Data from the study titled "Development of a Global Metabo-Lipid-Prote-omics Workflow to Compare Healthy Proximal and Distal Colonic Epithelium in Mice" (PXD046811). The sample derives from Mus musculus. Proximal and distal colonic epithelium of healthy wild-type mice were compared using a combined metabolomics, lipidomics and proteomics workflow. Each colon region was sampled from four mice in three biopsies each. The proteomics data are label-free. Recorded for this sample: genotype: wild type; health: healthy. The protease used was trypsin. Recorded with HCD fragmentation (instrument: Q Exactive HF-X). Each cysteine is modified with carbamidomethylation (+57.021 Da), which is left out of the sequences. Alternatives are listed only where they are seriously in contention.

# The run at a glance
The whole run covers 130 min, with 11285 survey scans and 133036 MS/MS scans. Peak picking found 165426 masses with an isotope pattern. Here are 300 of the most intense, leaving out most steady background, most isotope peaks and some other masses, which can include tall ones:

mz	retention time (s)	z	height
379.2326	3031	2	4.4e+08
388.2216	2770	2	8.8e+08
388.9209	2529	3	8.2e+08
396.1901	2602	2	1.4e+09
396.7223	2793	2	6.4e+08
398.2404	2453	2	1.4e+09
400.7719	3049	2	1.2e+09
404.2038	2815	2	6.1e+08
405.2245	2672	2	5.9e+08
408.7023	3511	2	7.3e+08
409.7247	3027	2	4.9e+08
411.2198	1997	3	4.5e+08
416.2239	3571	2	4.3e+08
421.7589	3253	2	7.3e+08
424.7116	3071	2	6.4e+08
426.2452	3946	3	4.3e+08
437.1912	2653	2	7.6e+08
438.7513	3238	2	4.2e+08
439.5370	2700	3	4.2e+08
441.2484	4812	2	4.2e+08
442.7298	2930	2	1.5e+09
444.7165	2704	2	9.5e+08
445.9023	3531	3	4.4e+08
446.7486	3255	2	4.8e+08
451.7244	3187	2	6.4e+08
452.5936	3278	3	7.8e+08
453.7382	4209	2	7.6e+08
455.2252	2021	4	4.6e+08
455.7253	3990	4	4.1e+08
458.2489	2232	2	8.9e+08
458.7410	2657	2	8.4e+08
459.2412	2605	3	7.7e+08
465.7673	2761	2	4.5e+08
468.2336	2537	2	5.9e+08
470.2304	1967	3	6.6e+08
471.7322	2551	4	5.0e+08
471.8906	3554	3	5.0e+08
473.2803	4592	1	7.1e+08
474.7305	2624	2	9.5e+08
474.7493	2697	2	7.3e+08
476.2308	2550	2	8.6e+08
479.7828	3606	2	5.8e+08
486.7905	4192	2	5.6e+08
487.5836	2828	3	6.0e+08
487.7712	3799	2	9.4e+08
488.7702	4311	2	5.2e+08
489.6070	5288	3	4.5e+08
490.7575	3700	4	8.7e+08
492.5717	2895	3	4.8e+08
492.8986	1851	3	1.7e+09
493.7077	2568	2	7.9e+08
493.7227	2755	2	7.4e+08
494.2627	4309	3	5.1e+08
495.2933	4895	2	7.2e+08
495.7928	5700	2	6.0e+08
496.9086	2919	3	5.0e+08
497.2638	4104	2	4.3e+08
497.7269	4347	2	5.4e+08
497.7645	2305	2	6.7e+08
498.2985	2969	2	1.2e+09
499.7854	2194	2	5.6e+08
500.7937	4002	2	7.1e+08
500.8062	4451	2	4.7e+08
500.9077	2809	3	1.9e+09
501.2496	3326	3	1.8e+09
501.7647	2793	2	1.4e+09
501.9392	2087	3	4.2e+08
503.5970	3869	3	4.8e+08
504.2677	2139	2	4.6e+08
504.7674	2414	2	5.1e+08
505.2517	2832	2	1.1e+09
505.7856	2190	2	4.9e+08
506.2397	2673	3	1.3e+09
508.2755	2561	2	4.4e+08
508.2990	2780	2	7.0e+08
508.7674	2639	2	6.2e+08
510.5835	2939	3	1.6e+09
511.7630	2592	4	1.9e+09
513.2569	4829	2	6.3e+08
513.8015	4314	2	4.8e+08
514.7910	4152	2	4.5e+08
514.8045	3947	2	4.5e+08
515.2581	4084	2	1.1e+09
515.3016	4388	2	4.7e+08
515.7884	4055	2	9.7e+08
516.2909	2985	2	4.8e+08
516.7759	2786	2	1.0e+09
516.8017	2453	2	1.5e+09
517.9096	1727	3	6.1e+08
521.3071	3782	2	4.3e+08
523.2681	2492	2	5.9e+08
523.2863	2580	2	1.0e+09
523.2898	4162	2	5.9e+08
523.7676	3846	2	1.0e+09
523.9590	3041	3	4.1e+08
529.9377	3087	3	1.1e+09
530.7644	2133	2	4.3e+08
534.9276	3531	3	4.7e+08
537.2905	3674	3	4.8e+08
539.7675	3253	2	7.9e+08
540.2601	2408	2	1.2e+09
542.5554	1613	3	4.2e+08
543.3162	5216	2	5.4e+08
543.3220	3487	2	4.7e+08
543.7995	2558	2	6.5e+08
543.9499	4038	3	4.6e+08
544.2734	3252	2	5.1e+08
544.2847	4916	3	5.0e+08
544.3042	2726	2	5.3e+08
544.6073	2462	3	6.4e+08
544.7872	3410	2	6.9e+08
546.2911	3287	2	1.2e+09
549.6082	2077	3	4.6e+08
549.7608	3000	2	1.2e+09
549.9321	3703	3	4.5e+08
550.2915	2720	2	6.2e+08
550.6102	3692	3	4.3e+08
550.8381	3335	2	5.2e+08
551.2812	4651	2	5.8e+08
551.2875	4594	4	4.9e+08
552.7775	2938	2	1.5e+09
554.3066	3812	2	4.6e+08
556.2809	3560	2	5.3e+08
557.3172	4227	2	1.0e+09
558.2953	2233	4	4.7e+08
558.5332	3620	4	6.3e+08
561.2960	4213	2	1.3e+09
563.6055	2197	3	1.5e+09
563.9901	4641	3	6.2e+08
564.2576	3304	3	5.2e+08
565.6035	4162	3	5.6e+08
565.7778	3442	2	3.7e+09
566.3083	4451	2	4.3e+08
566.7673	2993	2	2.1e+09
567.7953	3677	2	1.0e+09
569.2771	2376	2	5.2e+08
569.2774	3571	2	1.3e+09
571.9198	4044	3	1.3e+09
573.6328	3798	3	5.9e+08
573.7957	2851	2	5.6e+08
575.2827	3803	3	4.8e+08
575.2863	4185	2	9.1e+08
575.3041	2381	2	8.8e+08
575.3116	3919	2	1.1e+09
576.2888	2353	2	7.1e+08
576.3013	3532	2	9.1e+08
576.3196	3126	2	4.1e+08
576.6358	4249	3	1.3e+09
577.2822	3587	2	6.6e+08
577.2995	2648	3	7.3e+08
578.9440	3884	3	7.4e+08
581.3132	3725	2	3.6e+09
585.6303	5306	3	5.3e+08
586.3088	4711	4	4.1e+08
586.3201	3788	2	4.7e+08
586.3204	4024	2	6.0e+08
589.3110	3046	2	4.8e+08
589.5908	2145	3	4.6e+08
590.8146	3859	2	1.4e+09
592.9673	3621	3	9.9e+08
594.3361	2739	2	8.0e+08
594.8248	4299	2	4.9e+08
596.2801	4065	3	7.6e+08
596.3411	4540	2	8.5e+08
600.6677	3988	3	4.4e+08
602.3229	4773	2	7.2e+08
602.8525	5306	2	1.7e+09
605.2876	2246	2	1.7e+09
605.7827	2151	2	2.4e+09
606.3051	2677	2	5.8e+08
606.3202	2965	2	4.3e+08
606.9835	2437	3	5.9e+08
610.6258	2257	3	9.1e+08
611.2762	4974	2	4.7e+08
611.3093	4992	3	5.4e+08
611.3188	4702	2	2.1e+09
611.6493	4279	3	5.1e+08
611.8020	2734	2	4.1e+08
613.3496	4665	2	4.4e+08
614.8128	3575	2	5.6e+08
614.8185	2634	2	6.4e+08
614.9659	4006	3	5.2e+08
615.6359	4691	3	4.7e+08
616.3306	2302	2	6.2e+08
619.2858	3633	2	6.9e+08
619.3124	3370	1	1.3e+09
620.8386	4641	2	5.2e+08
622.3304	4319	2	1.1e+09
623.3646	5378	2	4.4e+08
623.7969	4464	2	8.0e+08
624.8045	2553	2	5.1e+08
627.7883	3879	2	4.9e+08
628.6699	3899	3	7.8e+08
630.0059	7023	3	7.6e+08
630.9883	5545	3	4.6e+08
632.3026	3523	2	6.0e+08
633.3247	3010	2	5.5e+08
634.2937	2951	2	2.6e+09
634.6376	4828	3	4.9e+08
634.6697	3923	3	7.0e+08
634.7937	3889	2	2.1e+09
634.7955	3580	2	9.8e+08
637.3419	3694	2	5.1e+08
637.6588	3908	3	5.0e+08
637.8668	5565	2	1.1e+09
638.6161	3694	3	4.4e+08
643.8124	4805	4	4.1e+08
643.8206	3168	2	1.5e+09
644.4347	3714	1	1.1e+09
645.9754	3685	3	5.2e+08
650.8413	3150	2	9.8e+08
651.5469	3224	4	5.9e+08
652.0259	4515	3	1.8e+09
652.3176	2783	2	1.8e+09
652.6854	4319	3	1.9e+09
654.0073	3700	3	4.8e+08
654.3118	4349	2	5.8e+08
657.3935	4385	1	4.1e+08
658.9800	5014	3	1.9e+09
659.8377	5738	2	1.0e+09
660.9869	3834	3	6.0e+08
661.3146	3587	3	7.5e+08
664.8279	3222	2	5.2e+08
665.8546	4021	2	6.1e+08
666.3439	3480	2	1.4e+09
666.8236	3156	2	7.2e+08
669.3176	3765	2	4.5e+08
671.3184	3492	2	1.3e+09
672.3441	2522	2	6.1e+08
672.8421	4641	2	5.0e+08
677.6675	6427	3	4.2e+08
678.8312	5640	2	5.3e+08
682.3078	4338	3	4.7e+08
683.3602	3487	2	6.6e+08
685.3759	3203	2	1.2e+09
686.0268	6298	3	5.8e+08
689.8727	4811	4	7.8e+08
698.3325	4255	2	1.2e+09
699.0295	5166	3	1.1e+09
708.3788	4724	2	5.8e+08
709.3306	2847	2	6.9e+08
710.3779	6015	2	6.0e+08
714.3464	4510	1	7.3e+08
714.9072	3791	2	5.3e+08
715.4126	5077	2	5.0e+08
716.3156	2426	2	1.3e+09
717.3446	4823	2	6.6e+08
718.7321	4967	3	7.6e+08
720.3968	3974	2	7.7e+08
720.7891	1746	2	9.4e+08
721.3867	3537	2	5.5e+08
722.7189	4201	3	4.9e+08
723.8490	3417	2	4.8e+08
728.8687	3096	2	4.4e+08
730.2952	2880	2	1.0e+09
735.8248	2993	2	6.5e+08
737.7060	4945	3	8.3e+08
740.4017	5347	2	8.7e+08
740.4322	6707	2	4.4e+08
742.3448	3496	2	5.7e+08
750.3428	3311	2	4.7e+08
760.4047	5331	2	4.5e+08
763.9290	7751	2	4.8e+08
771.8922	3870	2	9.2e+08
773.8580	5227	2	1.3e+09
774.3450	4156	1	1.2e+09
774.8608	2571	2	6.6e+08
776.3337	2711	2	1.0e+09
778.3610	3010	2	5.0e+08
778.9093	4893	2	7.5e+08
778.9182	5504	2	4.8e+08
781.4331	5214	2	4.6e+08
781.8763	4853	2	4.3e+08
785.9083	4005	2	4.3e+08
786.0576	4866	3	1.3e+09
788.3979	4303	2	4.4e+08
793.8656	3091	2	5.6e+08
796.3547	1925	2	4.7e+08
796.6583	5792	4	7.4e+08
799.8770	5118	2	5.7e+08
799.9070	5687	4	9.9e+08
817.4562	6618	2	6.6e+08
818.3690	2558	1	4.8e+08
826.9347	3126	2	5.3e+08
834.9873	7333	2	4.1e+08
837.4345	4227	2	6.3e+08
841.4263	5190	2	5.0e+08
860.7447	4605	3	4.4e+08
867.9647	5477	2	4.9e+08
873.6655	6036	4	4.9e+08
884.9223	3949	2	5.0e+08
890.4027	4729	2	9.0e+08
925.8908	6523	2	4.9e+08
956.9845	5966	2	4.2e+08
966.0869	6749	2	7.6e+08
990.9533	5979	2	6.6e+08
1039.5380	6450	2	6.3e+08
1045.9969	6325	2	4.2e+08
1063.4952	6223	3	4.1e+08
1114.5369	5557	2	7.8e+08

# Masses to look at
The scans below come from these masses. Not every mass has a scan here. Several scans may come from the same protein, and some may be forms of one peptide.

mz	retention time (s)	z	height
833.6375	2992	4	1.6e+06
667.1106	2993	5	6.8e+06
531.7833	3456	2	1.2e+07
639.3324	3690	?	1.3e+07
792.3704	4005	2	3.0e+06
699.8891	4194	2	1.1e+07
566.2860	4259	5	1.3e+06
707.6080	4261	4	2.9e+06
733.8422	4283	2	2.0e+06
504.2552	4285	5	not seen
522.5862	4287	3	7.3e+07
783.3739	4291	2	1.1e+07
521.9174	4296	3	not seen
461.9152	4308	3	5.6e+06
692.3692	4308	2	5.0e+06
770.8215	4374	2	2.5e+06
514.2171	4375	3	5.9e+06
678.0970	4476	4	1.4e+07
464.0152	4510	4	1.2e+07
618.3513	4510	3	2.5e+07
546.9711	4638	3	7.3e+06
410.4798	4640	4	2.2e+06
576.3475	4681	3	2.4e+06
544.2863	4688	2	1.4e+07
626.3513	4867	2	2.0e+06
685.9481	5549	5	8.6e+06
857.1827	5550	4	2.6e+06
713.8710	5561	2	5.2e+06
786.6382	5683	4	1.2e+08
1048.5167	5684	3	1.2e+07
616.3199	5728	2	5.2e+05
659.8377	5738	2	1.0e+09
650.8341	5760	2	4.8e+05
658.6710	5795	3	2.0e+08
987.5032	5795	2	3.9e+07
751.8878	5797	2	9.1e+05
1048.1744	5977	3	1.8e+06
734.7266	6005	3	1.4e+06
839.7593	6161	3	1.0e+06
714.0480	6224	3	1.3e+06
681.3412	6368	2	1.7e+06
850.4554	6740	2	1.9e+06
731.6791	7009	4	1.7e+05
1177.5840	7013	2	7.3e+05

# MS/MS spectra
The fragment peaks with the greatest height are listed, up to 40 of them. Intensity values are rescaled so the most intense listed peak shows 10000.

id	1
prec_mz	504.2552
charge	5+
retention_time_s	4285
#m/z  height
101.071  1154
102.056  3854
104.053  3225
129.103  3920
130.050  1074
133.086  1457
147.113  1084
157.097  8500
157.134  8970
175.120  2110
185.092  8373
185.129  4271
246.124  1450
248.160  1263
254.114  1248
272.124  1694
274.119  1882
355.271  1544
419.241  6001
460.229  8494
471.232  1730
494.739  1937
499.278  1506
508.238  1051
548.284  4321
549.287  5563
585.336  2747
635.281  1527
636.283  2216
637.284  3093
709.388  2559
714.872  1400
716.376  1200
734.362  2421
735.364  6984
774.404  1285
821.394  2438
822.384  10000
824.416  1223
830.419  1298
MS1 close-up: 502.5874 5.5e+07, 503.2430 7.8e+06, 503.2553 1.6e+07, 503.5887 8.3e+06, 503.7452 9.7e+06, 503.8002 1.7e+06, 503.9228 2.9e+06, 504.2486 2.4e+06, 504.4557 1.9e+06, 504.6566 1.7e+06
Peak labels:
ion	m/z
y1	147.113
y2	248.160
y5	585.336
y6	716.376
y7	830.419
b3	355.271
b13 2+	714.872
y1-H2O	129.103
y8-NH3 2+	471.232
imm Q	101.071
imm E	102.056
imm M	104.053
Leading candidate: KLLEGEESRLESGMQNMSIHTK
Confidence: fairly high, 90%
Apparently also in the isolation window: SPSWEPFR, charge 2, m/z 503.24; its peaks: y1 175.120, b2 185.092, b3 272.124, y3 419.241, y4 548.284, y5 734.362, y6 821.394

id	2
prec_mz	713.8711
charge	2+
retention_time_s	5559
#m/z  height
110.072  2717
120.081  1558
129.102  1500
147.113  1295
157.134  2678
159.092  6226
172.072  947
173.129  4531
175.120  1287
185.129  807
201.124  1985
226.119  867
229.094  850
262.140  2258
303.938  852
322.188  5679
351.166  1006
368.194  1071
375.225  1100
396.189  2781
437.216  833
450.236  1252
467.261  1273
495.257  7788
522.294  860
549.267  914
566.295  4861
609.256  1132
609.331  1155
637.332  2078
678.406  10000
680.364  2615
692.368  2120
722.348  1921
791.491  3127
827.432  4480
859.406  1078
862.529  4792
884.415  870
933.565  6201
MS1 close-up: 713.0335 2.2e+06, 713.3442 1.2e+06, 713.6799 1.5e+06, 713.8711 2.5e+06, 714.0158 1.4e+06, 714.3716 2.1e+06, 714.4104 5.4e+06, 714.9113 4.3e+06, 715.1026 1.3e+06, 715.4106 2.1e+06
Peak labels:
ion	m/z
y1	147.113
y2	262.140
y3	375.225
y4	522.294
y5	609.331
y6	680.364
y7	827.432
b2	201.124
y1-H2O	129.102
a2	173.129
imm F	120.081
Leading candidate: SLNNK[+43.0058]FASFIDK
Confidence: medium, 75%
Other contenders: [+43.0058]-SLNNKFASFIDK [very low, 15%]

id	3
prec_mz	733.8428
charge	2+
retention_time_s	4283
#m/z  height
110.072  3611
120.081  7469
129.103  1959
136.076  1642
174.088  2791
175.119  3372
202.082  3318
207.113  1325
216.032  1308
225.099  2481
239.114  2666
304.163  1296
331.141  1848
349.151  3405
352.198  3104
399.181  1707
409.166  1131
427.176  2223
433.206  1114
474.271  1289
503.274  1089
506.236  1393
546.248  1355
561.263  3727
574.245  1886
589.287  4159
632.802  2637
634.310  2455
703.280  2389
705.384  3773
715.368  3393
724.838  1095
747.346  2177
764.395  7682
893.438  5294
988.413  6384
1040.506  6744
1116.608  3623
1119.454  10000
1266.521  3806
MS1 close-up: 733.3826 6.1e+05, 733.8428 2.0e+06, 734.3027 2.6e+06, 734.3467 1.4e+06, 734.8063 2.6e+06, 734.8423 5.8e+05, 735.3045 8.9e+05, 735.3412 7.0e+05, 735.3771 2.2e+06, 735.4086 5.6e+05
Peak labels:
ion	m/z
y1	175.119
y6	764.395
y7	893.438
y8	1040.506
y9 2+	589.287
y10 2+	632.802
b4	427.176
b5	574.245
b4-H2O	409.166
a4	399.181
a5	546.248
p-H2O 2+	724.838
internal-SH	225.099
imm H	110.072
imm F	120.081
imm Y	136.076
Leading candidate: AMSHFEPSEYIR
Confidence: high, 99%

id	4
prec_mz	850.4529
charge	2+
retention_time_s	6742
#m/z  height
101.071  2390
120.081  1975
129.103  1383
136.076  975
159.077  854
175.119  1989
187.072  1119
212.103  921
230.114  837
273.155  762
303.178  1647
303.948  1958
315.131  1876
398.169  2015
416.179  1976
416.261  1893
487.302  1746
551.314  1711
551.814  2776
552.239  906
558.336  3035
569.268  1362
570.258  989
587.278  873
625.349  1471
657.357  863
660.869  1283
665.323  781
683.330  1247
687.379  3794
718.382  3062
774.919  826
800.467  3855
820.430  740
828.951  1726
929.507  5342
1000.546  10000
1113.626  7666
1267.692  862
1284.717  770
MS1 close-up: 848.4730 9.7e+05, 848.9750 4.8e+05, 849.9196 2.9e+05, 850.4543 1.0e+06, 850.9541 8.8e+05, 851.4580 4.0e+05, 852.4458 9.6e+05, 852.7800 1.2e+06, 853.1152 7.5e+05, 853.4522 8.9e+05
Peak labels:
ion	m/z
y1	175.119
y2	303.178
y3	416.261
y4	487.302
y5	558.336
y6	687.379
y7	800.467
y8	929.507
y9	1000.546
y10	1113.626
y11	1284.717
b2	187.072
b3	315.131
b4	416.179
b5	587.278
y11-NH3	1267.692
b4-H2O	398.169
b5-H2O	569.268
b5-NH3	570.258
b6-NH3	683.330
a2	159.077
internal-QT-H2O	212.103
internal-QT	230.114
internal-TK[+43.0058]	273.155
imm Q	101.071
Leading candidate: DAQTK[+43.0058]LAELEAALQR
Confidence: fairly high, 90%

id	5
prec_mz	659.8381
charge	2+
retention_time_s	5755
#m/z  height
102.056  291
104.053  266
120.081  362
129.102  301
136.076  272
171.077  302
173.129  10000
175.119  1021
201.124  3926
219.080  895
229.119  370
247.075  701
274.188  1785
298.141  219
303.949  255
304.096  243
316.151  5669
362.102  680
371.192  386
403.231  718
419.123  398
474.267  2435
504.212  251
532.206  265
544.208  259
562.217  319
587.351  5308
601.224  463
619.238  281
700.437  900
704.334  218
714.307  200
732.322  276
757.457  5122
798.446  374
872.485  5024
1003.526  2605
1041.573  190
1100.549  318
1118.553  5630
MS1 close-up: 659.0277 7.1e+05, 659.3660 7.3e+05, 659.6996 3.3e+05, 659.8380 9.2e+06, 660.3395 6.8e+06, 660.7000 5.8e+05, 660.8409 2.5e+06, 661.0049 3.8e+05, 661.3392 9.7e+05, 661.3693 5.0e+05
Peak labels:
ion	m/z
y1	175.119
y2	274.188
y3	403.231
y4	474.267
y5	587.351
y6	700.437
y7	757.457
y8	872.485
y9	1003.526
y10	1118.553
b2	201.124
b3	316.151
b5	562.217
b6	619.238
b7	732.322
y10-H2O	1100.549
b3-H2O	298.141
b5-H2O	544.208
b6-H2O	601.224
b7-H2O	714.307
a2	173.129
a7	704.334
internal-DM-CO	219.080
internal-LD	229.119
internal-DM	247.075
internal-MDG	304.096
internal-DMD	362.102
internal-DMDG	419.123
imm E	102.056
imm M	104.053
Leading candidate: SLDMDGIIAEVR
Confidence: high, 99%

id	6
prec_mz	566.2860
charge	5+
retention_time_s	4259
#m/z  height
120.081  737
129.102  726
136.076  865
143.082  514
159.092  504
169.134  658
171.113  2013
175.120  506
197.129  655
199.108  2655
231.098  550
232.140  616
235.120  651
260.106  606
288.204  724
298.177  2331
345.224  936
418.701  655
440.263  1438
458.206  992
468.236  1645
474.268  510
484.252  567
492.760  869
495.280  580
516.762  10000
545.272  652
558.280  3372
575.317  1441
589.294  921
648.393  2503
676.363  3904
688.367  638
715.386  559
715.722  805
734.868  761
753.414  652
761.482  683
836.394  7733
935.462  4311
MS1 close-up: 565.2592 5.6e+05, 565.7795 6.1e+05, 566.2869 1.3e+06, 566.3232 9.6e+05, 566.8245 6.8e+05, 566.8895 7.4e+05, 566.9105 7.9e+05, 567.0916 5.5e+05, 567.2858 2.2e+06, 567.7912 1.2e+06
Peak labels:
ion	m/z
y1	175.120
y4	440.263
y14 2+	734.868
b2	235.120
imm F	120.081
imm W	159.092
Leading candidate: HPFIEWARPPQPSGVDKANEMPAPR
Confidence: low, 60%

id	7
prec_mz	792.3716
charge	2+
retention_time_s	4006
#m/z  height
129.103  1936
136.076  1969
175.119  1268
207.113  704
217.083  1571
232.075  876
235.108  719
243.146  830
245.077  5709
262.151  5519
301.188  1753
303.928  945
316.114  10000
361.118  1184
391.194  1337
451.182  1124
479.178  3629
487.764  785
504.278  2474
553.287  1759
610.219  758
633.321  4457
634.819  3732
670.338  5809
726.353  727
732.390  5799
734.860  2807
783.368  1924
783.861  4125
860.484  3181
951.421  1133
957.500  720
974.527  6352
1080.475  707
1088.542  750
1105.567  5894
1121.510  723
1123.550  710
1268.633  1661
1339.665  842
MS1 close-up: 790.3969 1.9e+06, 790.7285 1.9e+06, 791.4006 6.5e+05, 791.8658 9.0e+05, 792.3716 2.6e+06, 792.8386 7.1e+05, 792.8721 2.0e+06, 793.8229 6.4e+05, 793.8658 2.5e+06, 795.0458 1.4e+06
Peak labels:
ion	m/z
y1	175.119
y2	262.151
y3	391.194
y4	504.278
y5	633.321
y6	732.390
y7	860.484
y8	974.527
y8 2+	487.764
y9	1105.567
y9 2+	553.287
y10	1268.633
y10 2+	634.819
y11	1339.665
y11 2+	670.338
y12 2+	734.860
b2	245.077
b3	316.114
b4	479.178
b5	610.219
b8	951.421
b9	1080.475
y8-NH3	957.500
y9-NH3	1088.542
y12-NH3 2+	726.353
a2	217.083
a4	451.182
p-H2O 2+	783.368
p-NH3 2+	783.861
internal-AY-CO	207.113
internal-AY	235.108
internal-NK	243.146
imm Y	136.076
Leading candidate: DEAYMNKVELESR
Confidence: high, 99%

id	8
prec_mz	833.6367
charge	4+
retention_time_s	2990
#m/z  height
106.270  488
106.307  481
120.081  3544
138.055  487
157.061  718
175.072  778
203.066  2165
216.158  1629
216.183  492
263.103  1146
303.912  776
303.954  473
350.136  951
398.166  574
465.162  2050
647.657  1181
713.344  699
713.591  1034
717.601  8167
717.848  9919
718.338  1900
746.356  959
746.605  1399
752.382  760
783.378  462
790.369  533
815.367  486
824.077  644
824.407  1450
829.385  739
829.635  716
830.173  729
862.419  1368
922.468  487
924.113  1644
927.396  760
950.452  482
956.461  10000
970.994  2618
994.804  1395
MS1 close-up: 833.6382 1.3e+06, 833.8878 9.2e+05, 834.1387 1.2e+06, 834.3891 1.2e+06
Peak labels:
ion	m/z
y14 2+	752.382
y17 2+	922.468
y18 2+	970.994
y22 3+	824.077
y23 3+	862.419
y25 3+	924.113
y26 3+	956.461
y27 3+	994.804
y27 4+	746.356
b2	203.066
b3	350.136
b4	465.162
a2	175.072
p-NH3 4+	829.385
internal-DF	263.103
internal-DPGQ	398.166
imm F	120.081
y27 4+ isotope	746.605
y22 3+ isotope	824.407
p-NH3 4+ isotope	829.635
Leading candidate: SDFDPGQDTYQHPPKDSSGQRVDVSPTSQR
Confidence: fairly high, 90%

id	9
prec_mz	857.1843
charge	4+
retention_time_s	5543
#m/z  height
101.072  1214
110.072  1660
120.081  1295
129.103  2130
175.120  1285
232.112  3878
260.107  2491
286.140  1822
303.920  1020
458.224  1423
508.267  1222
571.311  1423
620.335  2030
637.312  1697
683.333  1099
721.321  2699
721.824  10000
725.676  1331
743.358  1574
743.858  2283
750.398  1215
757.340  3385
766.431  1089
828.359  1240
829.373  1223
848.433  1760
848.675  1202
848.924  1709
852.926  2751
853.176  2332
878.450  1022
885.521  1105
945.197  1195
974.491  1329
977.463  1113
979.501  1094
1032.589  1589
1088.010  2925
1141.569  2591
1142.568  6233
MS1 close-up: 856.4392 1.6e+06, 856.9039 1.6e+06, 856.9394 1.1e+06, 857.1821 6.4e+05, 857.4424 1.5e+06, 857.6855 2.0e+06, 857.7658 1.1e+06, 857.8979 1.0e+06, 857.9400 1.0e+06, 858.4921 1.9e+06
Peak labels:
ion	m/z
y1	175.120
y3	508.267
y4	637.312
y5	750.398
y6	878.450
y7	979.501
y15 2+	974.491
b2	260.107
b12 2+	683.333
b5-H2O	620.335
a2	232.112
p-NH3 4+	852.926
imm Q	101.072
imm H	110.072
imm F	120.081
p-NH3 4+ isotope	853.176
Leading candidate: CVIKHPNGTQETILLNHTFNETQIEWFR
Confidence: fairly high, 90%

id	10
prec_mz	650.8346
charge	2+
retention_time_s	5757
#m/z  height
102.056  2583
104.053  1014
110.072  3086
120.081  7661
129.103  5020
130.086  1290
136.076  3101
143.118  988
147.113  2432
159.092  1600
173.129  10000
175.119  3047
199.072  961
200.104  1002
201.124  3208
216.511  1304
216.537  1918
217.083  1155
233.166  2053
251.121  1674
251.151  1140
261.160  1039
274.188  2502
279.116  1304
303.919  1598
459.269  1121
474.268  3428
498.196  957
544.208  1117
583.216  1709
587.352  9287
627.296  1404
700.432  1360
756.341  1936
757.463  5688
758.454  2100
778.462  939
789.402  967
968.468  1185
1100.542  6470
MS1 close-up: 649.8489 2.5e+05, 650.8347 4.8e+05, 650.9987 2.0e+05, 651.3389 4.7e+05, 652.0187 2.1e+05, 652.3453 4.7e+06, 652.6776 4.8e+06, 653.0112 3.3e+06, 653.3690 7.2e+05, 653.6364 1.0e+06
Relative to scan 5, this peptide measures about 18.01 Da lighter. The peaks in common include that scan's b2, y1, y2, y4, y5, y6 and y7. Shifted by that mass: scan 5's b5 to 544.208, y10 to 1100.542.
Peak labels:
ion	m/z
y1	175.119
y2	274.188
y4	474.268
y5	587.352
y6	700.432
y7	757.463
y10	1100.542
b2	201.124
b5	544.208
b6-H2O	583.216
a2	173.129
imm E	102.056
imm M	104.053
Leading candidate: SLD[-18.0106]MDGIIAEVR
Confidence: low, 55%
Other contenders: SLDMD[-18.0106]GIIAEVR [very low, 30%]

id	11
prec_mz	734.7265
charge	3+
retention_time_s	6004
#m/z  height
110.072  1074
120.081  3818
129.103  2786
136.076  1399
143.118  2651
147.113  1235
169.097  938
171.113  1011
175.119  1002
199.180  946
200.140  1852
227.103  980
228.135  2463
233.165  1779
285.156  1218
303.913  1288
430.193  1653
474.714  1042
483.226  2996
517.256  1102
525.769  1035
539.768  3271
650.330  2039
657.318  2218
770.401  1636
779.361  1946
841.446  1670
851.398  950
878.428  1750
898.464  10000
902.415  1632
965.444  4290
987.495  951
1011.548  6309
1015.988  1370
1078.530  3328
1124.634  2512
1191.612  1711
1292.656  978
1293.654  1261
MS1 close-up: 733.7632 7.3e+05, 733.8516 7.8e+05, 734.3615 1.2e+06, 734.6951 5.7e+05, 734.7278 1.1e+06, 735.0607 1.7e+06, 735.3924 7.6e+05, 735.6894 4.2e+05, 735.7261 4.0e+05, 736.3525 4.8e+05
Peak labels:
ion	m/z
y1	147.113
y4	430.193
y6	657.318
y7	770.401
y8	841.446
y9	898.464
y10	1011.548
y11	1124.634
b6	650.330
b8	851.398
b9	965.444
b9 2+	483.226
b10	1078.530
b10 2+	539.768
b11	1191.612
y1-H2O	129.103
b9-NH3 2+	474.714
internal-IG-CO	143.118
internal-IG	171.113
internal-NI-CO	200.140
internal-NI	228.135
imm H	110.072
Leading candidate: GHLDNISNNLLIGAINIEN[-17.0265]GK
Confidence: low, 60%
Other contenders: GHLDNISNNLLIGAIN[-17.0265]IENGK [very low, 5%]

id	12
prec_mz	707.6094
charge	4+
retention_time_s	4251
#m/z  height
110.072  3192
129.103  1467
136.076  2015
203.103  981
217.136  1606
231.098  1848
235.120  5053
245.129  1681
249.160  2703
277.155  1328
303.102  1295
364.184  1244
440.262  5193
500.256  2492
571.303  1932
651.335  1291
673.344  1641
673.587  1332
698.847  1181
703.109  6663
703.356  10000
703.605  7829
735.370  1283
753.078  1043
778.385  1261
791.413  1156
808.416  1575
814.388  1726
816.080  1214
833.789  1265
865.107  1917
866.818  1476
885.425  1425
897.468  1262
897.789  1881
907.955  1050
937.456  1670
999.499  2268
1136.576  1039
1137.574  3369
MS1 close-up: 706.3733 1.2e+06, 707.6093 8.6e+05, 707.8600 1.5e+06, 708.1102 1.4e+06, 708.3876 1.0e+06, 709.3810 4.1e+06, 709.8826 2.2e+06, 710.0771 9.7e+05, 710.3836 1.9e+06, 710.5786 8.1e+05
Peak labels:
ion	m/z
y4	440.262
y5	571.303
y7	814.388
y8	885.425
y19 3+	673.344
y20 3+	735.370
y21 3+	778.385
y22 3+	816.080
y23 3+	865.107
y24 3+	897.468
b2	235.120
b16 2+	907.955
p-H2O 4+	703.109
p-NH3 4+	703.356
internal-PF-CO	217.136
internal-PF	245.129
imm H	110.072
p-NH3 4+ isotope	703.605
Leading candidate: HPFIEWARPPQPSGVDKANEMPAPR
Confidence: fairly high, 90%

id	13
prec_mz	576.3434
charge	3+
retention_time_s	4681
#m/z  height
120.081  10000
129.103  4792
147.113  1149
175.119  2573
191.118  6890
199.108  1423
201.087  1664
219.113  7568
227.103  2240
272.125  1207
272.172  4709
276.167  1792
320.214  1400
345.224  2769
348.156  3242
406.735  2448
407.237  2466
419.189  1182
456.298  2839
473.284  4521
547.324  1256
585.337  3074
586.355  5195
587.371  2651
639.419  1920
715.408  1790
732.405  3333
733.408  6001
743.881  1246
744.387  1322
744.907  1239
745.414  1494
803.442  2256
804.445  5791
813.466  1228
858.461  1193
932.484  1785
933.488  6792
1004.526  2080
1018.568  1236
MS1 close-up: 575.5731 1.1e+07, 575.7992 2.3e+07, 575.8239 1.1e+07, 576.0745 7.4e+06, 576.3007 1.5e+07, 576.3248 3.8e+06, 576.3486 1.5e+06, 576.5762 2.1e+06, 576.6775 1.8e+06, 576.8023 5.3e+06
Peak labels: -
Leading candidate: unassigned

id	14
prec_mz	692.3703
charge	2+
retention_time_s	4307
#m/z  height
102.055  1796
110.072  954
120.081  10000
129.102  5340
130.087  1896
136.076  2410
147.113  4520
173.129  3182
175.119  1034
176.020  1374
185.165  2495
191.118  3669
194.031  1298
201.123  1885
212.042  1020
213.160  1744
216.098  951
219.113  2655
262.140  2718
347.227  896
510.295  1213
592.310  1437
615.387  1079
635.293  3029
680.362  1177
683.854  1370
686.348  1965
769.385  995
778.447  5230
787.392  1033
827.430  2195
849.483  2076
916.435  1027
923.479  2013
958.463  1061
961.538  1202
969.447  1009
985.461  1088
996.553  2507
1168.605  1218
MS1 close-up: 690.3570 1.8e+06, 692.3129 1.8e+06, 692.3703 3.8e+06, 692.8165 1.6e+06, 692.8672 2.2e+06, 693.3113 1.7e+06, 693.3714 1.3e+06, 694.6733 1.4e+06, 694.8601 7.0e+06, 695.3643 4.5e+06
Peak labels:
ion	m/z
y1	147.113
y2	262.140
y6	680.362
y7	827.430
y10 2+	592.310
b2	201.123
y1-H2O	129.102
y1-NH3	130.087
a2	173.129
p-NH3 2+	683.854
imm F	120.081
Leading candidate: SLNNKFASFIDK
Confidence: fairly high, 90%

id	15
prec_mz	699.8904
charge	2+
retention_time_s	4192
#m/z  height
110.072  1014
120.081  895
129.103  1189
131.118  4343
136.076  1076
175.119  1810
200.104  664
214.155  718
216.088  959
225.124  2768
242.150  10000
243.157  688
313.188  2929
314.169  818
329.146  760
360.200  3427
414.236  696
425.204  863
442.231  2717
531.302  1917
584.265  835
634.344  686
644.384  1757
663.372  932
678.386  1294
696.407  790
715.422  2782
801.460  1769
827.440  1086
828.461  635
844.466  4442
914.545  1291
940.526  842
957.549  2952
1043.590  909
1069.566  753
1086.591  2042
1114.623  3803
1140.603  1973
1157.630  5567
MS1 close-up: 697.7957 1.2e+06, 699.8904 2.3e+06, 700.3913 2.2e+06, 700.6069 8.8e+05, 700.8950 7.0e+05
Peak labels:
ion	m/z
y1	175.119
y3	360.200
y4	531.302
y5	644.384
y6	715.422
y7	844.466
y8	957.549
y9	1086.591
y10	1157.630
b2	242.150
b3	313.188
b4	442.231
y7-NH3	827.440
y8-NH3	940.526
y9-NH3	1069.566
y10-NH3	1140.603
y11-H2O 2+	634.344
b2-NH3	225.124
b4-NH3	425.204
a2	214.155
a4	414.236
internal-QA	200.104
internal-AEI	314.169
internal-QAE	329.146
Leading candidate: LQAEIEALK[+43.0058]GQR
Confidence: fairly high, 90%

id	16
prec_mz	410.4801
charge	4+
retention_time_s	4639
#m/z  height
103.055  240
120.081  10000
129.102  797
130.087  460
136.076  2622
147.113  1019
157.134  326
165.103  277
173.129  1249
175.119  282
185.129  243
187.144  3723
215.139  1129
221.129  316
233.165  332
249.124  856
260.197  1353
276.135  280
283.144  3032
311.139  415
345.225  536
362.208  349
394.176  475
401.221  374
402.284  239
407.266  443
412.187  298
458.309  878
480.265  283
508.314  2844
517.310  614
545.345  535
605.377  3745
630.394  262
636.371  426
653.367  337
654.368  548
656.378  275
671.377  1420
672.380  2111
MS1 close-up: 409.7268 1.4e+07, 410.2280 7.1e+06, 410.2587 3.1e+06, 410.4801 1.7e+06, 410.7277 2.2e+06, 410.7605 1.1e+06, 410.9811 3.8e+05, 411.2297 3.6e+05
Peak labels:
ion	m/z
y1	175.119
y3	402.284
y4	517.310
y5	630.394
y12 3+	480.265
b4-NH3	412.187
a2	173.129
imm F	120.081
Leading candidate: SLNNKFASFIDKVR
Confidence: fairly high, 90%
Apparently also in the isolation window: TLFLAVR, charge 2, m/z 410.26; its peaks: b2 215.139, y3 345.225, b3 362.208, y4 458.309, y5 605.377

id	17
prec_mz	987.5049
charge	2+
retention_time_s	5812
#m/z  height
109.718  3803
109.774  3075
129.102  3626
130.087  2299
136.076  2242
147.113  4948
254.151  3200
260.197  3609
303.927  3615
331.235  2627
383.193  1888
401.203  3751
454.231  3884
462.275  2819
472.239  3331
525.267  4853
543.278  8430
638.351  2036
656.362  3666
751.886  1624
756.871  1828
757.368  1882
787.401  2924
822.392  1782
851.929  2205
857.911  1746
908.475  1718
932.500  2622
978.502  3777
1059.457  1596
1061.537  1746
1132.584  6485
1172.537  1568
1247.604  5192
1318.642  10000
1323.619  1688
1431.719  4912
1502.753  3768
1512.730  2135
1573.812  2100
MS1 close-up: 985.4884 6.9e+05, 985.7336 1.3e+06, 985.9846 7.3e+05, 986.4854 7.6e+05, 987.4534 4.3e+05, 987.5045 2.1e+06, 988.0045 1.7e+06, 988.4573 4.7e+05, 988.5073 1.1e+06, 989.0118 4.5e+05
Peak labels:
ion	m/z
y1	147.113
y2	260.197
y3	331.235
y4	462.275
y8	932.500
y9	1061.537
y10	1132.584
y11	1247.604
y12	1318.642
y13	1431.719
y14	1502.753
y14 2+	751.886
y15	1573.812
y15 2+	787.401
y16 2+	851.929
y17 2+	908.475
b4	401.203
b5	472.239
b6	543.278
b7	656.362
b15	1512.730
b15 2+	756.871
b16 2+	822.392
b17 2+	857.911
y1-H2O	129.102
y1-NH3	130.087
b3-H2O	254.151
b4-H2O	383.193
b5-H2O	454.231
b6-H2O	525.267
b7-H2O	638.351
p-H2O 2+	978.502
b15 2+ isotope	757.368
Leading candidate: ASLEAAIADAEQRGEMAIK
Confidence: high, 99%

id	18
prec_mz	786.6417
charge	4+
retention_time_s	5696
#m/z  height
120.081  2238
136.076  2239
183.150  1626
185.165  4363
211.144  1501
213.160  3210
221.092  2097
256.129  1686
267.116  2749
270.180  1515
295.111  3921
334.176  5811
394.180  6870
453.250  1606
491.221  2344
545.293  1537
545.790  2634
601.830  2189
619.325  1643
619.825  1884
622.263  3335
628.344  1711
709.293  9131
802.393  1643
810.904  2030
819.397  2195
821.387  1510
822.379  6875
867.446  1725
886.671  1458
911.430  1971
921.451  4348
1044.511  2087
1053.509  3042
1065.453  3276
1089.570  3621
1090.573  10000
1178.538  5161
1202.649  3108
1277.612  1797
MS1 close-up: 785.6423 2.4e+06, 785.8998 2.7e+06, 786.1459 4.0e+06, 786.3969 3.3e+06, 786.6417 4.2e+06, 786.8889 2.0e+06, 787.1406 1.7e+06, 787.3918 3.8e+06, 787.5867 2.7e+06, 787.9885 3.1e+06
Peak labels:
ion	m/z
y4	491.221
y5	622.263
y6	709.293
y7	822.379
y8	921.451
b13 2+	810.904
b14 2+	867.446
b13-NH3 2+	802.393
b18-H2O 2+	1053.509
Leading candidate: QIHEEEIRELQSQISDTSVVLSMDNSR
Confidence: fairly high, 90%

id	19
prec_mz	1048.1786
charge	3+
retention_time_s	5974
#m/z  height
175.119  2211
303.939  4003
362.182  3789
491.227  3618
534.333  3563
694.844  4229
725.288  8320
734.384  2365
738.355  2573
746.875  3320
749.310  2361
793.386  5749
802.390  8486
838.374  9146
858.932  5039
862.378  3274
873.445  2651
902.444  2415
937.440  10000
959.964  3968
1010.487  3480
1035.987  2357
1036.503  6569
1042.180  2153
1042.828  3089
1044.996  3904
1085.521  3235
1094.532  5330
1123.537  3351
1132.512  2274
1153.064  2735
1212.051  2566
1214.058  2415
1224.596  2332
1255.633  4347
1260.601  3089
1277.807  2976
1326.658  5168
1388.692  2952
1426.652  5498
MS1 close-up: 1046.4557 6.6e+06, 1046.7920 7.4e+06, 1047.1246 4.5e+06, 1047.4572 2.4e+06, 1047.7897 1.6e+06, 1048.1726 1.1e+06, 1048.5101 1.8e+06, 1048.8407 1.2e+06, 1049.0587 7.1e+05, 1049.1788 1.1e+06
Peak labels:
ion	m/z
y1	175.119
y6	725.288
y7	838.374
y8	937.440
y9	1036.503
y10	1123.537
y11	1224.596
y13	1426.652
b3	362.182
b4	491.227
b6	749.310
b11	1388.692
b11 2+	694.844
b12 2+	738.355
b13 2+	802.390
b14 2+	858.932
b15 2+	902.444
b16 2+	959.964
b17 2+	1010.487
b20 2+	1153.064
b23 2+	1326.658
y8-CH4SO	873.445
b13-H2O 2+	793.386
b18-H2O 2+	1044.996
b19-H2O 2+	1094.532
p-H2O 3+	1042.180
Leading candidate: [-17.0265]-QIHEEEIRELQSQISDTSVVLSM[+15.9949]DNSR
Confidence: fairly high, 90%

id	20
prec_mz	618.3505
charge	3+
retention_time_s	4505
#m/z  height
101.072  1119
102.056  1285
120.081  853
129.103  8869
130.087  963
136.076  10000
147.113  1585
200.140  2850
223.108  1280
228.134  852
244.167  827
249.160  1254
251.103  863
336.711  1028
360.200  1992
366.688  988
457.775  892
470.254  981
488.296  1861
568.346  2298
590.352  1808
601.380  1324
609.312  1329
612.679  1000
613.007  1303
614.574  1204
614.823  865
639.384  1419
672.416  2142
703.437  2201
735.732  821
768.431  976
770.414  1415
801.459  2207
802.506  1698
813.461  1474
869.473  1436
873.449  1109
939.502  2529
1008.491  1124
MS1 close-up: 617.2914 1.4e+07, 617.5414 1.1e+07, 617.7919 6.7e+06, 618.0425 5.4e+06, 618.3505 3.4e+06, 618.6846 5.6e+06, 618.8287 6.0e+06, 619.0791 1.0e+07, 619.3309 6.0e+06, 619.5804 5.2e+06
Peak labels:
ion	m/z
y3	360.200
y4	488.296
y5	601.380
y6	672.416
y6 2+	336.711
y7	801.459
y8 2+	457.775
y14 2+	813.461
b2	228.134
b8	939.502
b8 2+	470.254
a2	200.140
p-NH3 3+	612.679
imm Q	101.072
imm E	102.056
p-NH3 3+ isotope	613.007
Leading candidate: NINRLQAEIEALKGQR
Confidence: fairly high, 90%

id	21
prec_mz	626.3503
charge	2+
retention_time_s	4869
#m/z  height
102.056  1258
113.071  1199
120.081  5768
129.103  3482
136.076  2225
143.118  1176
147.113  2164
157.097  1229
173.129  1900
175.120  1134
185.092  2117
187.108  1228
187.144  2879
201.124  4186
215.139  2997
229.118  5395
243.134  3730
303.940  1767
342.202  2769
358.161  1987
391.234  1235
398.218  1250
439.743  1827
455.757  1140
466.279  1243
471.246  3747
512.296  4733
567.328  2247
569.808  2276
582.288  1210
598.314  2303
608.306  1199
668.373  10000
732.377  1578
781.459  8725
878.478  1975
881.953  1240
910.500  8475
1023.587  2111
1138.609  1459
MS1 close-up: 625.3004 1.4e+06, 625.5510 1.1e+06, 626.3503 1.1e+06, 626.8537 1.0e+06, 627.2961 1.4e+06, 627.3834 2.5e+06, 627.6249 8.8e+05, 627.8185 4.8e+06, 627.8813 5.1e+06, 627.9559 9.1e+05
Peak labels:
ion	m/z
y1	147.113
y3	466.279
y4	567.328
y5	668.373
y6	781.459
y6 2+	391.234
y7	910.500
y7 2+	455.757
y8	1023.587
y8 2+	512.296
y9	1138.609
y9 2+	569.808
b2	229.118
b3	342.202
b4	471.246
y1-H2O	129.103
a2	201.124
internal-IT-CO	187.144
internal-IT	215.139
internal-IE	243.134
internal-DIE	358.161
imm E	102.056
imm Y	136.076
Leading candidate: LDIEITTYRK
Confidence: high, 99%

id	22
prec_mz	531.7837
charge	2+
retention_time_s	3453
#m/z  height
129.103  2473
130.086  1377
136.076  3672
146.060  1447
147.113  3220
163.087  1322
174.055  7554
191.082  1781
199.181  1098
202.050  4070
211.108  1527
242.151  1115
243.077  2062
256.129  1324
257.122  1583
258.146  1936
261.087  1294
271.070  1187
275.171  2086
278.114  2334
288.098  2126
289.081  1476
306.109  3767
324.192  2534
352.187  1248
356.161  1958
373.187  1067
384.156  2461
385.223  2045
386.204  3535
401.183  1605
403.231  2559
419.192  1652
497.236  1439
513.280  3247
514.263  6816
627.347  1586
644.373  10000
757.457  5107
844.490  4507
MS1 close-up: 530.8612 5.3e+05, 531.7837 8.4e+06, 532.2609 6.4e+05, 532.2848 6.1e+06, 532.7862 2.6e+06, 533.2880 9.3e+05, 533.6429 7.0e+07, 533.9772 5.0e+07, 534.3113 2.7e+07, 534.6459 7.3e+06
Peak labels:
ion	m/z
y1	147.113
y2	275.171
y3	403.231
y5	644.373
y6	757.457
y7	844.490
b2	306.109
b3	419.192
y1-H2O	129.103
y1-NH3	130.086
y2-NH3	258.146
y3-H2O	385.223
y3-NH3	386.204
y4-H2O	513.280
y5-NH3	627.347
b2-H2O	288.098
b3-H2O	401.183
b4-H2O	514.263
a1	191.082
a2	278.114
internal-LQ	242.151
internal-QQ	257.122
Leading candidate: W[+31.9898]SLLQQQK
Confidence: fairly high, 90%

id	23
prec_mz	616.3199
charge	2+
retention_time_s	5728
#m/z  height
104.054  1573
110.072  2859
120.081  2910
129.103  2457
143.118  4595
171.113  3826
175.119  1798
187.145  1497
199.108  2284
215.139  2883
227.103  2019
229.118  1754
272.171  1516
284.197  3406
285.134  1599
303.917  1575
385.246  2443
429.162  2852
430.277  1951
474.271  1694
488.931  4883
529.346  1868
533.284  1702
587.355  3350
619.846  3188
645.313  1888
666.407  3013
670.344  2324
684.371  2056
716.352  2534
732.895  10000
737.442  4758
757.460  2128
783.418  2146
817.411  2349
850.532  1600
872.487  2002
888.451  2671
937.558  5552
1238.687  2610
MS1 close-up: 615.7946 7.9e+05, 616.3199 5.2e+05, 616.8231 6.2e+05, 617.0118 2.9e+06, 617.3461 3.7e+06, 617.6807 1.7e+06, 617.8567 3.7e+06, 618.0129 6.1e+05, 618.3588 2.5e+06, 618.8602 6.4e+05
Compared with scan 5, the neutral mass is about 87.04 Da lighter. Recurring here: that scan's y1, y4, y5, y7 and y8. Shifted by that mass: scan 5's b3 to 229.118 (b2 here).
Peak labels:
ion	m/z
y1	175.119
y4	474.271
y5	587.355
y7	757.460
y8	872.487
b2	229.118
imm M	104.054
Leading candidate: LDMDGIIAEVR
Confidence: fairly high, 90%

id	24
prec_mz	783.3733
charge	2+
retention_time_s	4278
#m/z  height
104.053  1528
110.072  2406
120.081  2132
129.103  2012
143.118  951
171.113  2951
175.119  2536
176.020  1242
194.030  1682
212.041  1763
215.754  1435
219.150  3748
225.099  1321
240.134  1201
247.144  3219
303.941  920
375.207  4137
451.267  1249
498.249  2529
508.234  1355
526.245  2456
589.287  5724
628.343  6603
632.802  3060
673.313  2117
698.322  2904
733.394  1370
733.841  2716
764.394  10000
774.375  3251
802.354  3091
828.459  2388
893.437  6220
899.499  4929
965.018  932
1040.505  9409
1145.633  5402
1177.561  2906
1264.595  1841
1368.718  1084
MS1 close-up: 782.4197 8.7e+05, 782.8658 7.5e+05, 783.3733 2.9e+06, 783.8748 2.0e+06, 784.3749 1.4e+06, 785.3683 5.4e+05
Compared with scan 3, the neutral mass is about 99.06 Da heavier. Shared peaks include scan 3's y1, y6, y7, y8, y9 2+ and y10 2+. Moved by the same mass: scan 3's b4 to 526.245 (b5 here), b5 to 673.313 (b6 here).
Peak labels:
ion	m/z
y1	175.119
y3	451.267
y6	764.394
y7	893.437
y8	1040.505
y9	1177.561
y9 2+	589.287
y10	1264.595
y10 2+	632.802
y11 2+	698.322
y12 2+	733.841
b2	171.113
b5	526.245
b6	673.313
b7	802.354
b5-H2O	508.234
a2	143.118
a5	498.249
p-H2O 2+	774.375
internal-SH	225.099
imm M	104.053
imm H	110.072
imm F	120.081
Leading candidate: VAMSHFEPSEYIR
Confidence: high, 99%

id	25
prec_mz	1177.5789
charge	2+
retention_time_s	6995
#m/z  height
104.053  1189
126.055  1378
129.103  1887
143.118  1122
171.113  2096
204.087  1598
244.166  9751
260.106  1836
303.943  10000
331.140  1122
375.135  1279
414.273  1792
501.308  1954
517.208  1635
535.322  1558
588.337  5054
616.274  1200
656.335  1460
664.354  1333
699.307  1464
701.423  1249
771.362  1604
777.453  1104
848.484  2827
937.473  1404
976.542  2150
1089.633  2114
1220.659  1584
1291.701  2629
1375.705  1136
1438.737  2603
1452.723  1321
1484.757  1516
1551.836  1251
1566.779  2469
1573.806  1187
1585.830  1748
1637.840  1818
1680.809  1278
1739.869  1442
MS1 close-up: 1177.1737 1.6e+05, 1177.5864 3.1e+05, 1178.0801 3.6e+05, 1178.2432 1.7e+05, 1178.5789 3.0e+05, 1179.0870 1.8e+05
Peak labels:
ion	m/z
y2	244.166
y4	414.273
y5	501.308
y6	588.337
y7	701.423
y8	848.484
y9	976.542
y10	1089.633
y11	1220.659
y12	1291.701
y13	1438.737
y14	1566.779
y15	1637.840
b2	171.113
b6	616.274
y1-H2O	129.103
b7-H2O	699.307
a2	143.118
internal-MQ	260.106
internal-AMQ	331.140
internal-MQD	375.135
imm M	104.053
Leading candidate: VAMQDATAQM[+15.9949]AMLQFISSGLPK
Confidence: high, 98%

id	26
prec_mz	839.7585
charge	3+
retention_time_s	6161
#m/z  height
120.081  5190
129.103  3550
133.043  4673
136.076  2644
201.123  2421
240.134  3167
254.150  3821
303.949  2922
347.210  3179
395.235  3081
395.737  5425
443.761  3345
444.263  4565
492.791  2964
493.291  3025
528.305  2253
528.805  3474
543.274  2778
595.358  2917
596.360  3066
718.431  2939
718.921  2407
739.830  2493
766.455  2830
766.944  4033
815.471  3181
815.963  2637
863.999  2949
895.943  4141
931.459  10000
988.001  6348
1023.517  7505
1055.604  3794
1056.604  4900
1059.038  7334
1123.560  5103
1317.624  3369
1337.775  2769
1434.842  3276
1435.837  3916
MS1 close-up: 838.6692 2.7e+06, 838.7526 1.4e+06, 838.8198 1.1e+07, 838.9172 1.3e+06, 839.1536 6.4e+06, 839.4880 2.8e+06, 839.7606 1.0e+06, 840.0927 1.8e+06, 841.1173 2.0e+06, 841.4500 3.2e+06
Compared with scan 17, this peptide measures about 543.26 Da heavier. Recurring here: scan 17's b6. Shifted by that mass, divided by the ion's charge: that scan's y14 2+ to 1023.517 (y19 2+ here), y15 2+ to 1059.038 (y20 2+ here), y16 2+ to 1123.560 (y21 2+ here).
Peak labels:
ion	m/z
y16 2+	895.943
y17 2+	931.459
y18 2+	988.001
y19 2+	1023.517
y20 2+	1059.038
y21 2+	1123.560
b6	543.274
y1-H2O	129.103
b3-H2O	254.150
internal-MAIK	444.263
Leading candidate: ASLEAAIADAEQRGEMAIKDAQTK
Confidence: fairly high, 90%

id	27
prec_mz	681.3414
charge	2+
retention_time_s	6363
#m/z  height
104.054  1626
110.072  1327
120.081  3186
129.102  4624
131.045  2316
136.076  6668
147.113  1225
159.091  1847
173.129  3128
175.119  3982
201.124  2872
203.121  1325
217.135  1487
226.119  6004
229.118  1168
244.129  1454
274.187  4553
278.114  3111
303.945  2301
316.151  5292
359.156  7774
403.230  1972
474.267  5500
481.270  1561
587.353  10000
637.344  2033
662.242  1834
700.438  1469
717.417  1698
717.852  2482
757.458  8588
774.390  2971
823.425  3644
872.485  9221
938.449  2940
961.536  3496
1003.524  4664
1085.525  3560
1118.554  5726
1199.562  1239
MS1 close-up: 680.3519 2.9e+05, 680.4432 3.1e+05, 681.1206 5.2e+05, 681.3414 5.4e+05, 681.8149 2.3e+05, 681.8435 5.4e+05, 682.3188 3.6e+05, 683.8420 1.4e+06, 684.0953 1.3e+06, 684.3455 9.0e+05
Relative to scan 5, the neutral mass is about 43.01 Da heavier. Recurring here: scan 5's y3, y4, y5, y6, y7, y8, y9 and y10. Shifted by that mass: that scan's b2 to 244.129, b3 to 359.156, b6 to 662.242.
Peak labels:
ion	m/z
y1	175.119
y2	274.187
y3	403.230
y4	474.267
y5	587.353
y6	700.438
y7	757.458
y8	872.485
y9	1003.524
y10	1118.554
b1	131.045
b2	244.129
b3	359.156
b6	662.242
b2-H2O	226.119
internal-LD-CO	201.124
internal-LD	229.118
imm M	104.054
Leading candidate: [+43.0058]-SLDMDGIIAEVR
Confidence: fairly high, 90%

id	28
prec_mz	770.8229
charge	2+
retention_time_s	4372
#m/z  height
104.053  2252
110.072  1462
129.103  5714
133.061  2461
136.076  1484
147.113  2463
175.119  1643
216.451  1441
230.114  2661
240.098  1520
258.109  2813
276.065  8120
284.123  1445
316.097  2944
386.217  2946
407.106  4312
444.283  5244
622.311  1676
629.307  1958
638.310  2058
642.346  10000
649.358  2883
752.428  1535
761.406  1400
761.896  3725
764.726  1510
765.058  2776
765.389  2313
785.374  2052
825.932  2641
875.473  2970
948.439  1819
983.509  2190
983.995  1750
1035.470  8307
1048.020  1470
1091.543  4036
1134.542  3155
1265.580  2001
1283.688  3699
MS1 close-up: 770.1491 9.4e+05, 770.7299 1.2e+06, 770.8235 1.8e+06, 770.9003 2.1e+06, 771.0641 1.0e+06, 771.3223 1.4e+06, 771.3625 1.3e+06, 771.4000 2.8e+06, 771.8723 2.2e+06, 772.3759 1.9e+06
Peak labels:
ion	m/z
y1	175.119
y4	622.311
y5	785.374
y6	948.439
y7	1035.470
y8	1134.542
y9	1265.580
b2	276.065
b3	407.106
imm M	104.053
imm H	110.072
imm Y	136.076
Leading candidate: DCMVSYYHFYR
Confidence: high, 99%

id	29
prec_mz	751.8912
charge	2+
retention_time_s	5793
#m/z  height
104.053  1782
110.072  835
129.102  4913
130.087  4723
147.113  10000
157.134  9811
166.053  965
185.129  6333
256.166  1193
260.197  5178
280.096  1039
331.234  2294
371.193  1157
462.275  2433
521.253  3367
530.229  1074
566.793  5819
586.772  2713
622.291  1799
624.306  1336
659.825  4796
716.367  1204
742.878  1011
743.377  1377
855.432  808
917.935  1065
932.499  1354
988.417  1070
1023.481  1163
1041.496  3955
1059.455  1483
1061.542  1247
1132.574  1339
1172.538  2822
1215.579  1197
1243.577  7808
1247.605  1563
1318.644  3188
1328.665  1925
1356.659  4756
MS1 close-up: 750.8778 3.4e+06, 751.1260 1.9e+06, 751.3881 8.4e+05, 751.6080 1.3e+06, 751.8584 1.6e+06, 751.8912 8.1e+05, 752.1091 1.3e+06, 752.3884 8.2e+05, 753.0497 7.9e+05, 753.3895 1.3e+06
Compared with scan 17, the neutral mass is about 471.23 Da lighter. Shared peaks include scan 17's y2, y3, y4, y8, y9, y10, y11 and y12. Moved by the same mass, divided by the ion's charge: scan 17's b7 to 185.129 (b2 here), b15 to 1041.496 (b10 here), b15 2+ to 521.253 (b10 2+ here), b16 2+ to 586.772 (b11 2+ here), b17 2+ to 622.291 (b12 2+ here).
Peak labels:
ion	m/z
y1	147.113
y2	260.197
y3	331.234
y4	462.275
y8	932.499
y9	1061.542
y10	1132.574
y10 2+	566.793
y11	1247.605
y11 2+	624.306
y12	1318.644
y12 2+	659.825
y13 2+	716.367
b2	185.129
b3	256.166
b4	371.193
b8	855.432
b10	1041.496
b10 2+	521.253
b11	1172.538
b11 2+	586.772
b12	1243.577
b12 2+	622.291
b13	1356.659
y1-H2O	129.102
y1-NH3	130.087
b10-H2O	1023.481
a2	157.134
a12	1215.579
a13	1328.665
p-H2O 2+	742.878
p-NH3 2+	743.377
imm M	104.053
Leading candidate: AIADAEQRGEMAIK
Confidence: medium, 70%
Other contenders: AIADAEQRGEMALK [very low, 30%]

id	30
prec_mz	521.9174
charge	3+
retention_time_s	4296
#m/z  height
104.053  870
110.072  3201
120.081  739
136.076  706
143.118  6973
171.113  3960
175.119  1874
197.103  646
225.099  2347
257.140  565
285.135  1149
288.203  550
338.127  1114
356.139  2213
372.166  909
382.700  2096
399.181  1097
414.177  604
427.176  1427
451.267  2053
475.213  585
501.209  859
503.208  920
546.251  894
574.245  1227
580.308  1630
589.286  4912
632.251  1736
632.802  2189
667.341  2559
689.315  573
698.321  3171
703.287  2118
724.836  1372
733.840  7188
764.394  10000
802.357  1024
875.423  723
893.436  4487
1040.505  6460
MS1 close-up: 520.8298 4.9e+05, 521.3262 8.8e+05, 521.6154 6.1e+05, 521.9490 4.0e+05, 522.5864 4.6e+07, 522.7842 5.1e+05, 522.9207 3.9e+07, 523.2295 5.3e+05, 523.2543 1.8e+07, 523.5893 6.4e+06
Relative to scan 24, the neutral mass is about 2.00 Da lighter. Shared peaks include scan 24's b2, y1, y3, y6, y7, y8 and y9 2+.
Peak labels:
ion	m/z
y1	175.119
y2	288.203
y3	451.267
y4	580.308
y5	667.341
y6	764.394
y6 2+	382.700
y7	893.436
y8	1040.505
y9 2+	589.286
b2	171.113
y7-H2O	875.423
a2	143.118
internal-HF-CO	257.140
internal-HF	285.135
internal-HFE	414.177
imm M	104.053
imm H	110.072
imm F	120.081
imm Y	136.076
Leading candidate: VAM[+15.9949]S[-18.0106]HFEPSEYIR
Confidence: fairly high, 85%

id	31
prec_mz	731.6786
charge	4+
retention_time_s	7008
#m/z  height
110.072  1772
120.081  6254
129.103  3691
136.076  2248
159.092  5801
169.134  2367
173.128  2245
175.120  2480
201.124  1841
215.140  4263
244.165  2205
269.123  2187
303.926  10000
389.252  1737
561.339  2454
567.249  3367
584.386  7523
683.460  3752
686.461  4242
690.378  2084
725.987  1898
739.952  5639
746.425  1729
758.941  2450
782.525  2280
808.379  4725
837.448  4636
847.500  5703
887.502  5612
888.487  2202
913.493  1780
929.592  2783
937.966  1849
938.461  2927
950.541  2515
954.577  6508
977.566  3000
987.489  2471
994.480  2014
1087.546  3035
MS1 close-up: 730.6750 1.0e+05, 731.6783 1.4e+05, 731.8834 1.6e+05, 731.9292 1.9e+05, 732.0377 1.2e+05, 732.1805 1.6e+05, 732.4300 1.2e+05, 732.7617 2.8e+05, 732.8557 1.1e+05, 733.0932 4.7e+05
Peak labels:
ion	m/z
y5	584.386
y6	683.460
y7	782.525
y8	929.592
y13 2+	758.941
y16 2+	887.502
b6	686.461
b9	954.577
y1-H2O	129.103
b3-H2O 2+	169.134
internal-PGN	269.123
imm F	120.081
Leading candidate: KIIFALPGNPVSAVVTCNLFVVPALRK
Confidence: fairly high, 90%

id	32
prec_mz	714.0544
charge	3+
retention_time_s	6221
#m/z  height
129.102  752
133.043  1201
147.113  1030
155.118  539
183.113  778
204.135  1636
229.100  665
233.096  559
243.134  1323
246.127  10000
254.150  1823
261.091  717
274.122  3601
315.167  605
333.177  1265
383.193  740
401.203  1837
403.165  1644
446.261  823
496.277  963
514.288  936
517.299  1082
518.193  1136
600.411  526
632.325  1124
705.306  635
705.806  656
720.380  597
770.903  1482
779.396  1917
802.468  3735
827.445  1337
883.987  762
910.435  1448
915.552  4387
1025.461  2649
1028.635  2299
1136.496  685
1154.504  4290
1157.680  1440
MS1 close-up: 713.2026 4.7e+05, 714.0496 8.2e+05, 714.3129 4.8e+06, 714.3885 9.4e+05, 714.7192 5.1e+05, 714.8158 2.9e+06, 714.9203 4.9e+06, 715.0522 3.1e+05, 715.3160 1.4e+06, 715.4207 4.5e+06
Peak labels:
ion	m/z
y12 2+	720.380
y13 2+	770.903
y14 2+	827.445
y15 2+	883.987
b2	261.091
a2	233.096
Leading candidate: EMLLLTGLDHITEEELKR
Confidence: fairly high, 90%
Apparently also in the isolation window: CLEDMFDALEGK, charge 2, m/z 714.31; its peaks: y1 147.113, y2 204.135, b2 274.122, y3 333.177, b3 403.165, y4 446.261, y5 517.299, b4 518.193, y6 632.325, y7 779.396, y8 910.435, y9 1025.461, y10 1154.504

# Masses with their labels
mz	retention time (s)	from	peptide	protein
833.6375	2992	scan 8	SDFDPGQDTYQHPPKDSSGQRVDVSPTSQR	Aco2
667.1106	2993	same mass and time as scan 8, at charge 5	SDFDPGQDTYQHPPKDSSGQRVDVSPTSQR	Aco2
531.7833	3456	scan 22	W[+31.9898]SLLQQQK	Krt8 (or a close relative)
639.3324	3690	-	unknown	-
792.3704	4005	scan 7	DEAYMNKVELESR	Krt8 (or a close relative)
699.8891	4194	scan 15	LQAEIEALK[+43.0058]GQR	Krt8 (or a close relative)
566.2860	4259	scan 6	HPFIEWARPPQPSGVDKANEMPAPR (uncertain)	Sult1c2, if the peptide is right
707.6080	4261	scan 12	HPFIEWARPPQPSGVDKANEMPAPR	Sult1c2
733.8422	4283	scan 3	AMSHFEPSEYIR	Aco2
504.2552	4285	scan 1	KLLEGEESRLESGMQNMSIHTK	Krt8 (or a close relative)
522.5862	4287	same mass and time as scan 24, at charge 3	VAMSHFEPSEYIR	Aco2
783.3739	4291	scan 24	VAMSHFEPSEYIR	Aco2
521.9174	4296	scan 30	VAM[+15.9949]S[-18.0106]HFEPSEYIR	Aco2
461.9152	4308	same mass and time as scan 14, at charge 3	SLNNKFASFIDK	Krt8 (or a close relative)
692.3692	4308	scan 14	SLNNKFASFIDK	Krt8 (or a close relative)
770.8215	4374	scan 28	DCMVSYYHFYR	Sult1c2
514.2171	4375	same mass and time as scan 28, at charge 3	DCMVSYYHFYR	Sult1c2
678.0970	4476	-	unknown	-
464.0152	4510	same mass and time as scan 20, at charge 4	NINRLQAEIEALKGQR	Krt8 (or a close relative)
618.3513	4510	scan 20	NINRLQAEIEALKGQR	Krt8 (or a close relative)
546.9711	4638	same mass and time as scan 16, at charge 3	SLNNKFASFIDKVR	Krt8 (or a close relative)
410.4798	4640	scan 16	SLNNKFASFIDKVR	Krt8 (or a close relative)
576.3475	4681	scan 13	unknown	-
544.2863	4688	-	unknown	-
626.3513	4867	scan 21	LDIEITTYRK	Krt8 (or a close relative)
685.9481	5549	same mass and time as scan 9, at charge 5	CVIKHPNGTQETILLNHTFNETQIEWFR	Aco2
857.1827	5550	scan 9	CVIKHPNGTQETILLNHTFNETQIEWFR	Aco2
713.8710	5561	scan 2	SLNNK[+43.0058]FASFIDK (site uncertain)	Krt8 (or a close relative)
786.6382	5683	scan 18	QIHEEEIRELQSQISDTSVVLSMDNSR	Krt8 (or a close relative)
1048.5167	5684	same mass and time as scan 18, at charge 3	QIHEEEIRELQSQISDTSVVLSMDNSR	Krt8 (or a close relative)
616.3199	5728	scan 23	LDMDGIIAEVR	Krt8 (or a close relative)
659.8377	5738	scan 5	SLDMDGIIAEVR	Krt8 (or a close relative)
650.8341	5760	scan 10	SLD[-18.0106]MDGIIAEVR (site uncertain)	Krt8 (or a close relative)
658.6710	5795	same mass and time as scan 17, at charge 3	ASLEAAIADAEQRGEMAIK	Krt8 (or a close relative)
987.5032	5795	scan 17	ASLEAAIADAEQRGEMAIK	Krt8 (or a close relative)
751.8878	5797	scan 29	AIADAEQRGEMAIK (I or L uncertain)	Krt8 (or a close relative)
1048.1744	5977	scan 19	[-17.0265]-QIHEEEIRELQSQISDTSVVLSM[+15.9949]DNSR	Krt8 (or a close relative)
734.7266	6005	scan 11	GHLDNISNNLLIGAINIEN[-17.0265]GK (uncertain)	Aco2, if the peptide is right
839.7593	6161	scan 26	ASLEAAIADAEQRGEMAIKDAQTK	Krt8 (or a close relative)
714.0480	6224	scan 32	EMLLLTGLDHITEEELKR	Aim2
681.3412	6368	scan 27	[+43.0058]-SLDMDGIIAEVR	Krt8 (or a close relative)
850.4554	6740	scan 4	DAQTK[+43.0058]LAELEAALQR	Krt8 (or a close relative)
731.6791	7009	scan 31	KIIFALPGNPVSAVVTCNLFVVPALRK	Gphn
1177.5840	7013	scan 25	VAMQDATAQM[+15.9949]AMLQFISSGLPK	Aco2

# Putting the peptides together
- Scans 1, 2, 4, 5, 7, 10, 14, 15, 16, 17, 18, 19, 20, 21, 22, 23, 26, 27 and 29: 15 peptides of Keratin, type II cytoskeletal 8 (Krt8, P11679). These scans cover residues 103-116, 129-136, 207-219, 232-270, 319-368 and 390-420 of its 490 residues. 1 of the peptides could also come from a close relative.
- Scans 3, 8, 9, 24, 25 and 30: 5 peptides of Aconitate hydratase, mitochondrial (Aco2, Q99KI0). These scans cover residues 32-44, 96-117, 535-564 and 740-767 of its 780 residues. Scan 11 may belong here too.
- Scans 12 and 28: 2 peptides of Sulfotransferase 1C2 (Sult1c2, Q9D939). These scans cover residues 80-104 and 135-145 of its 296 residues. Scan 6 may belong here too.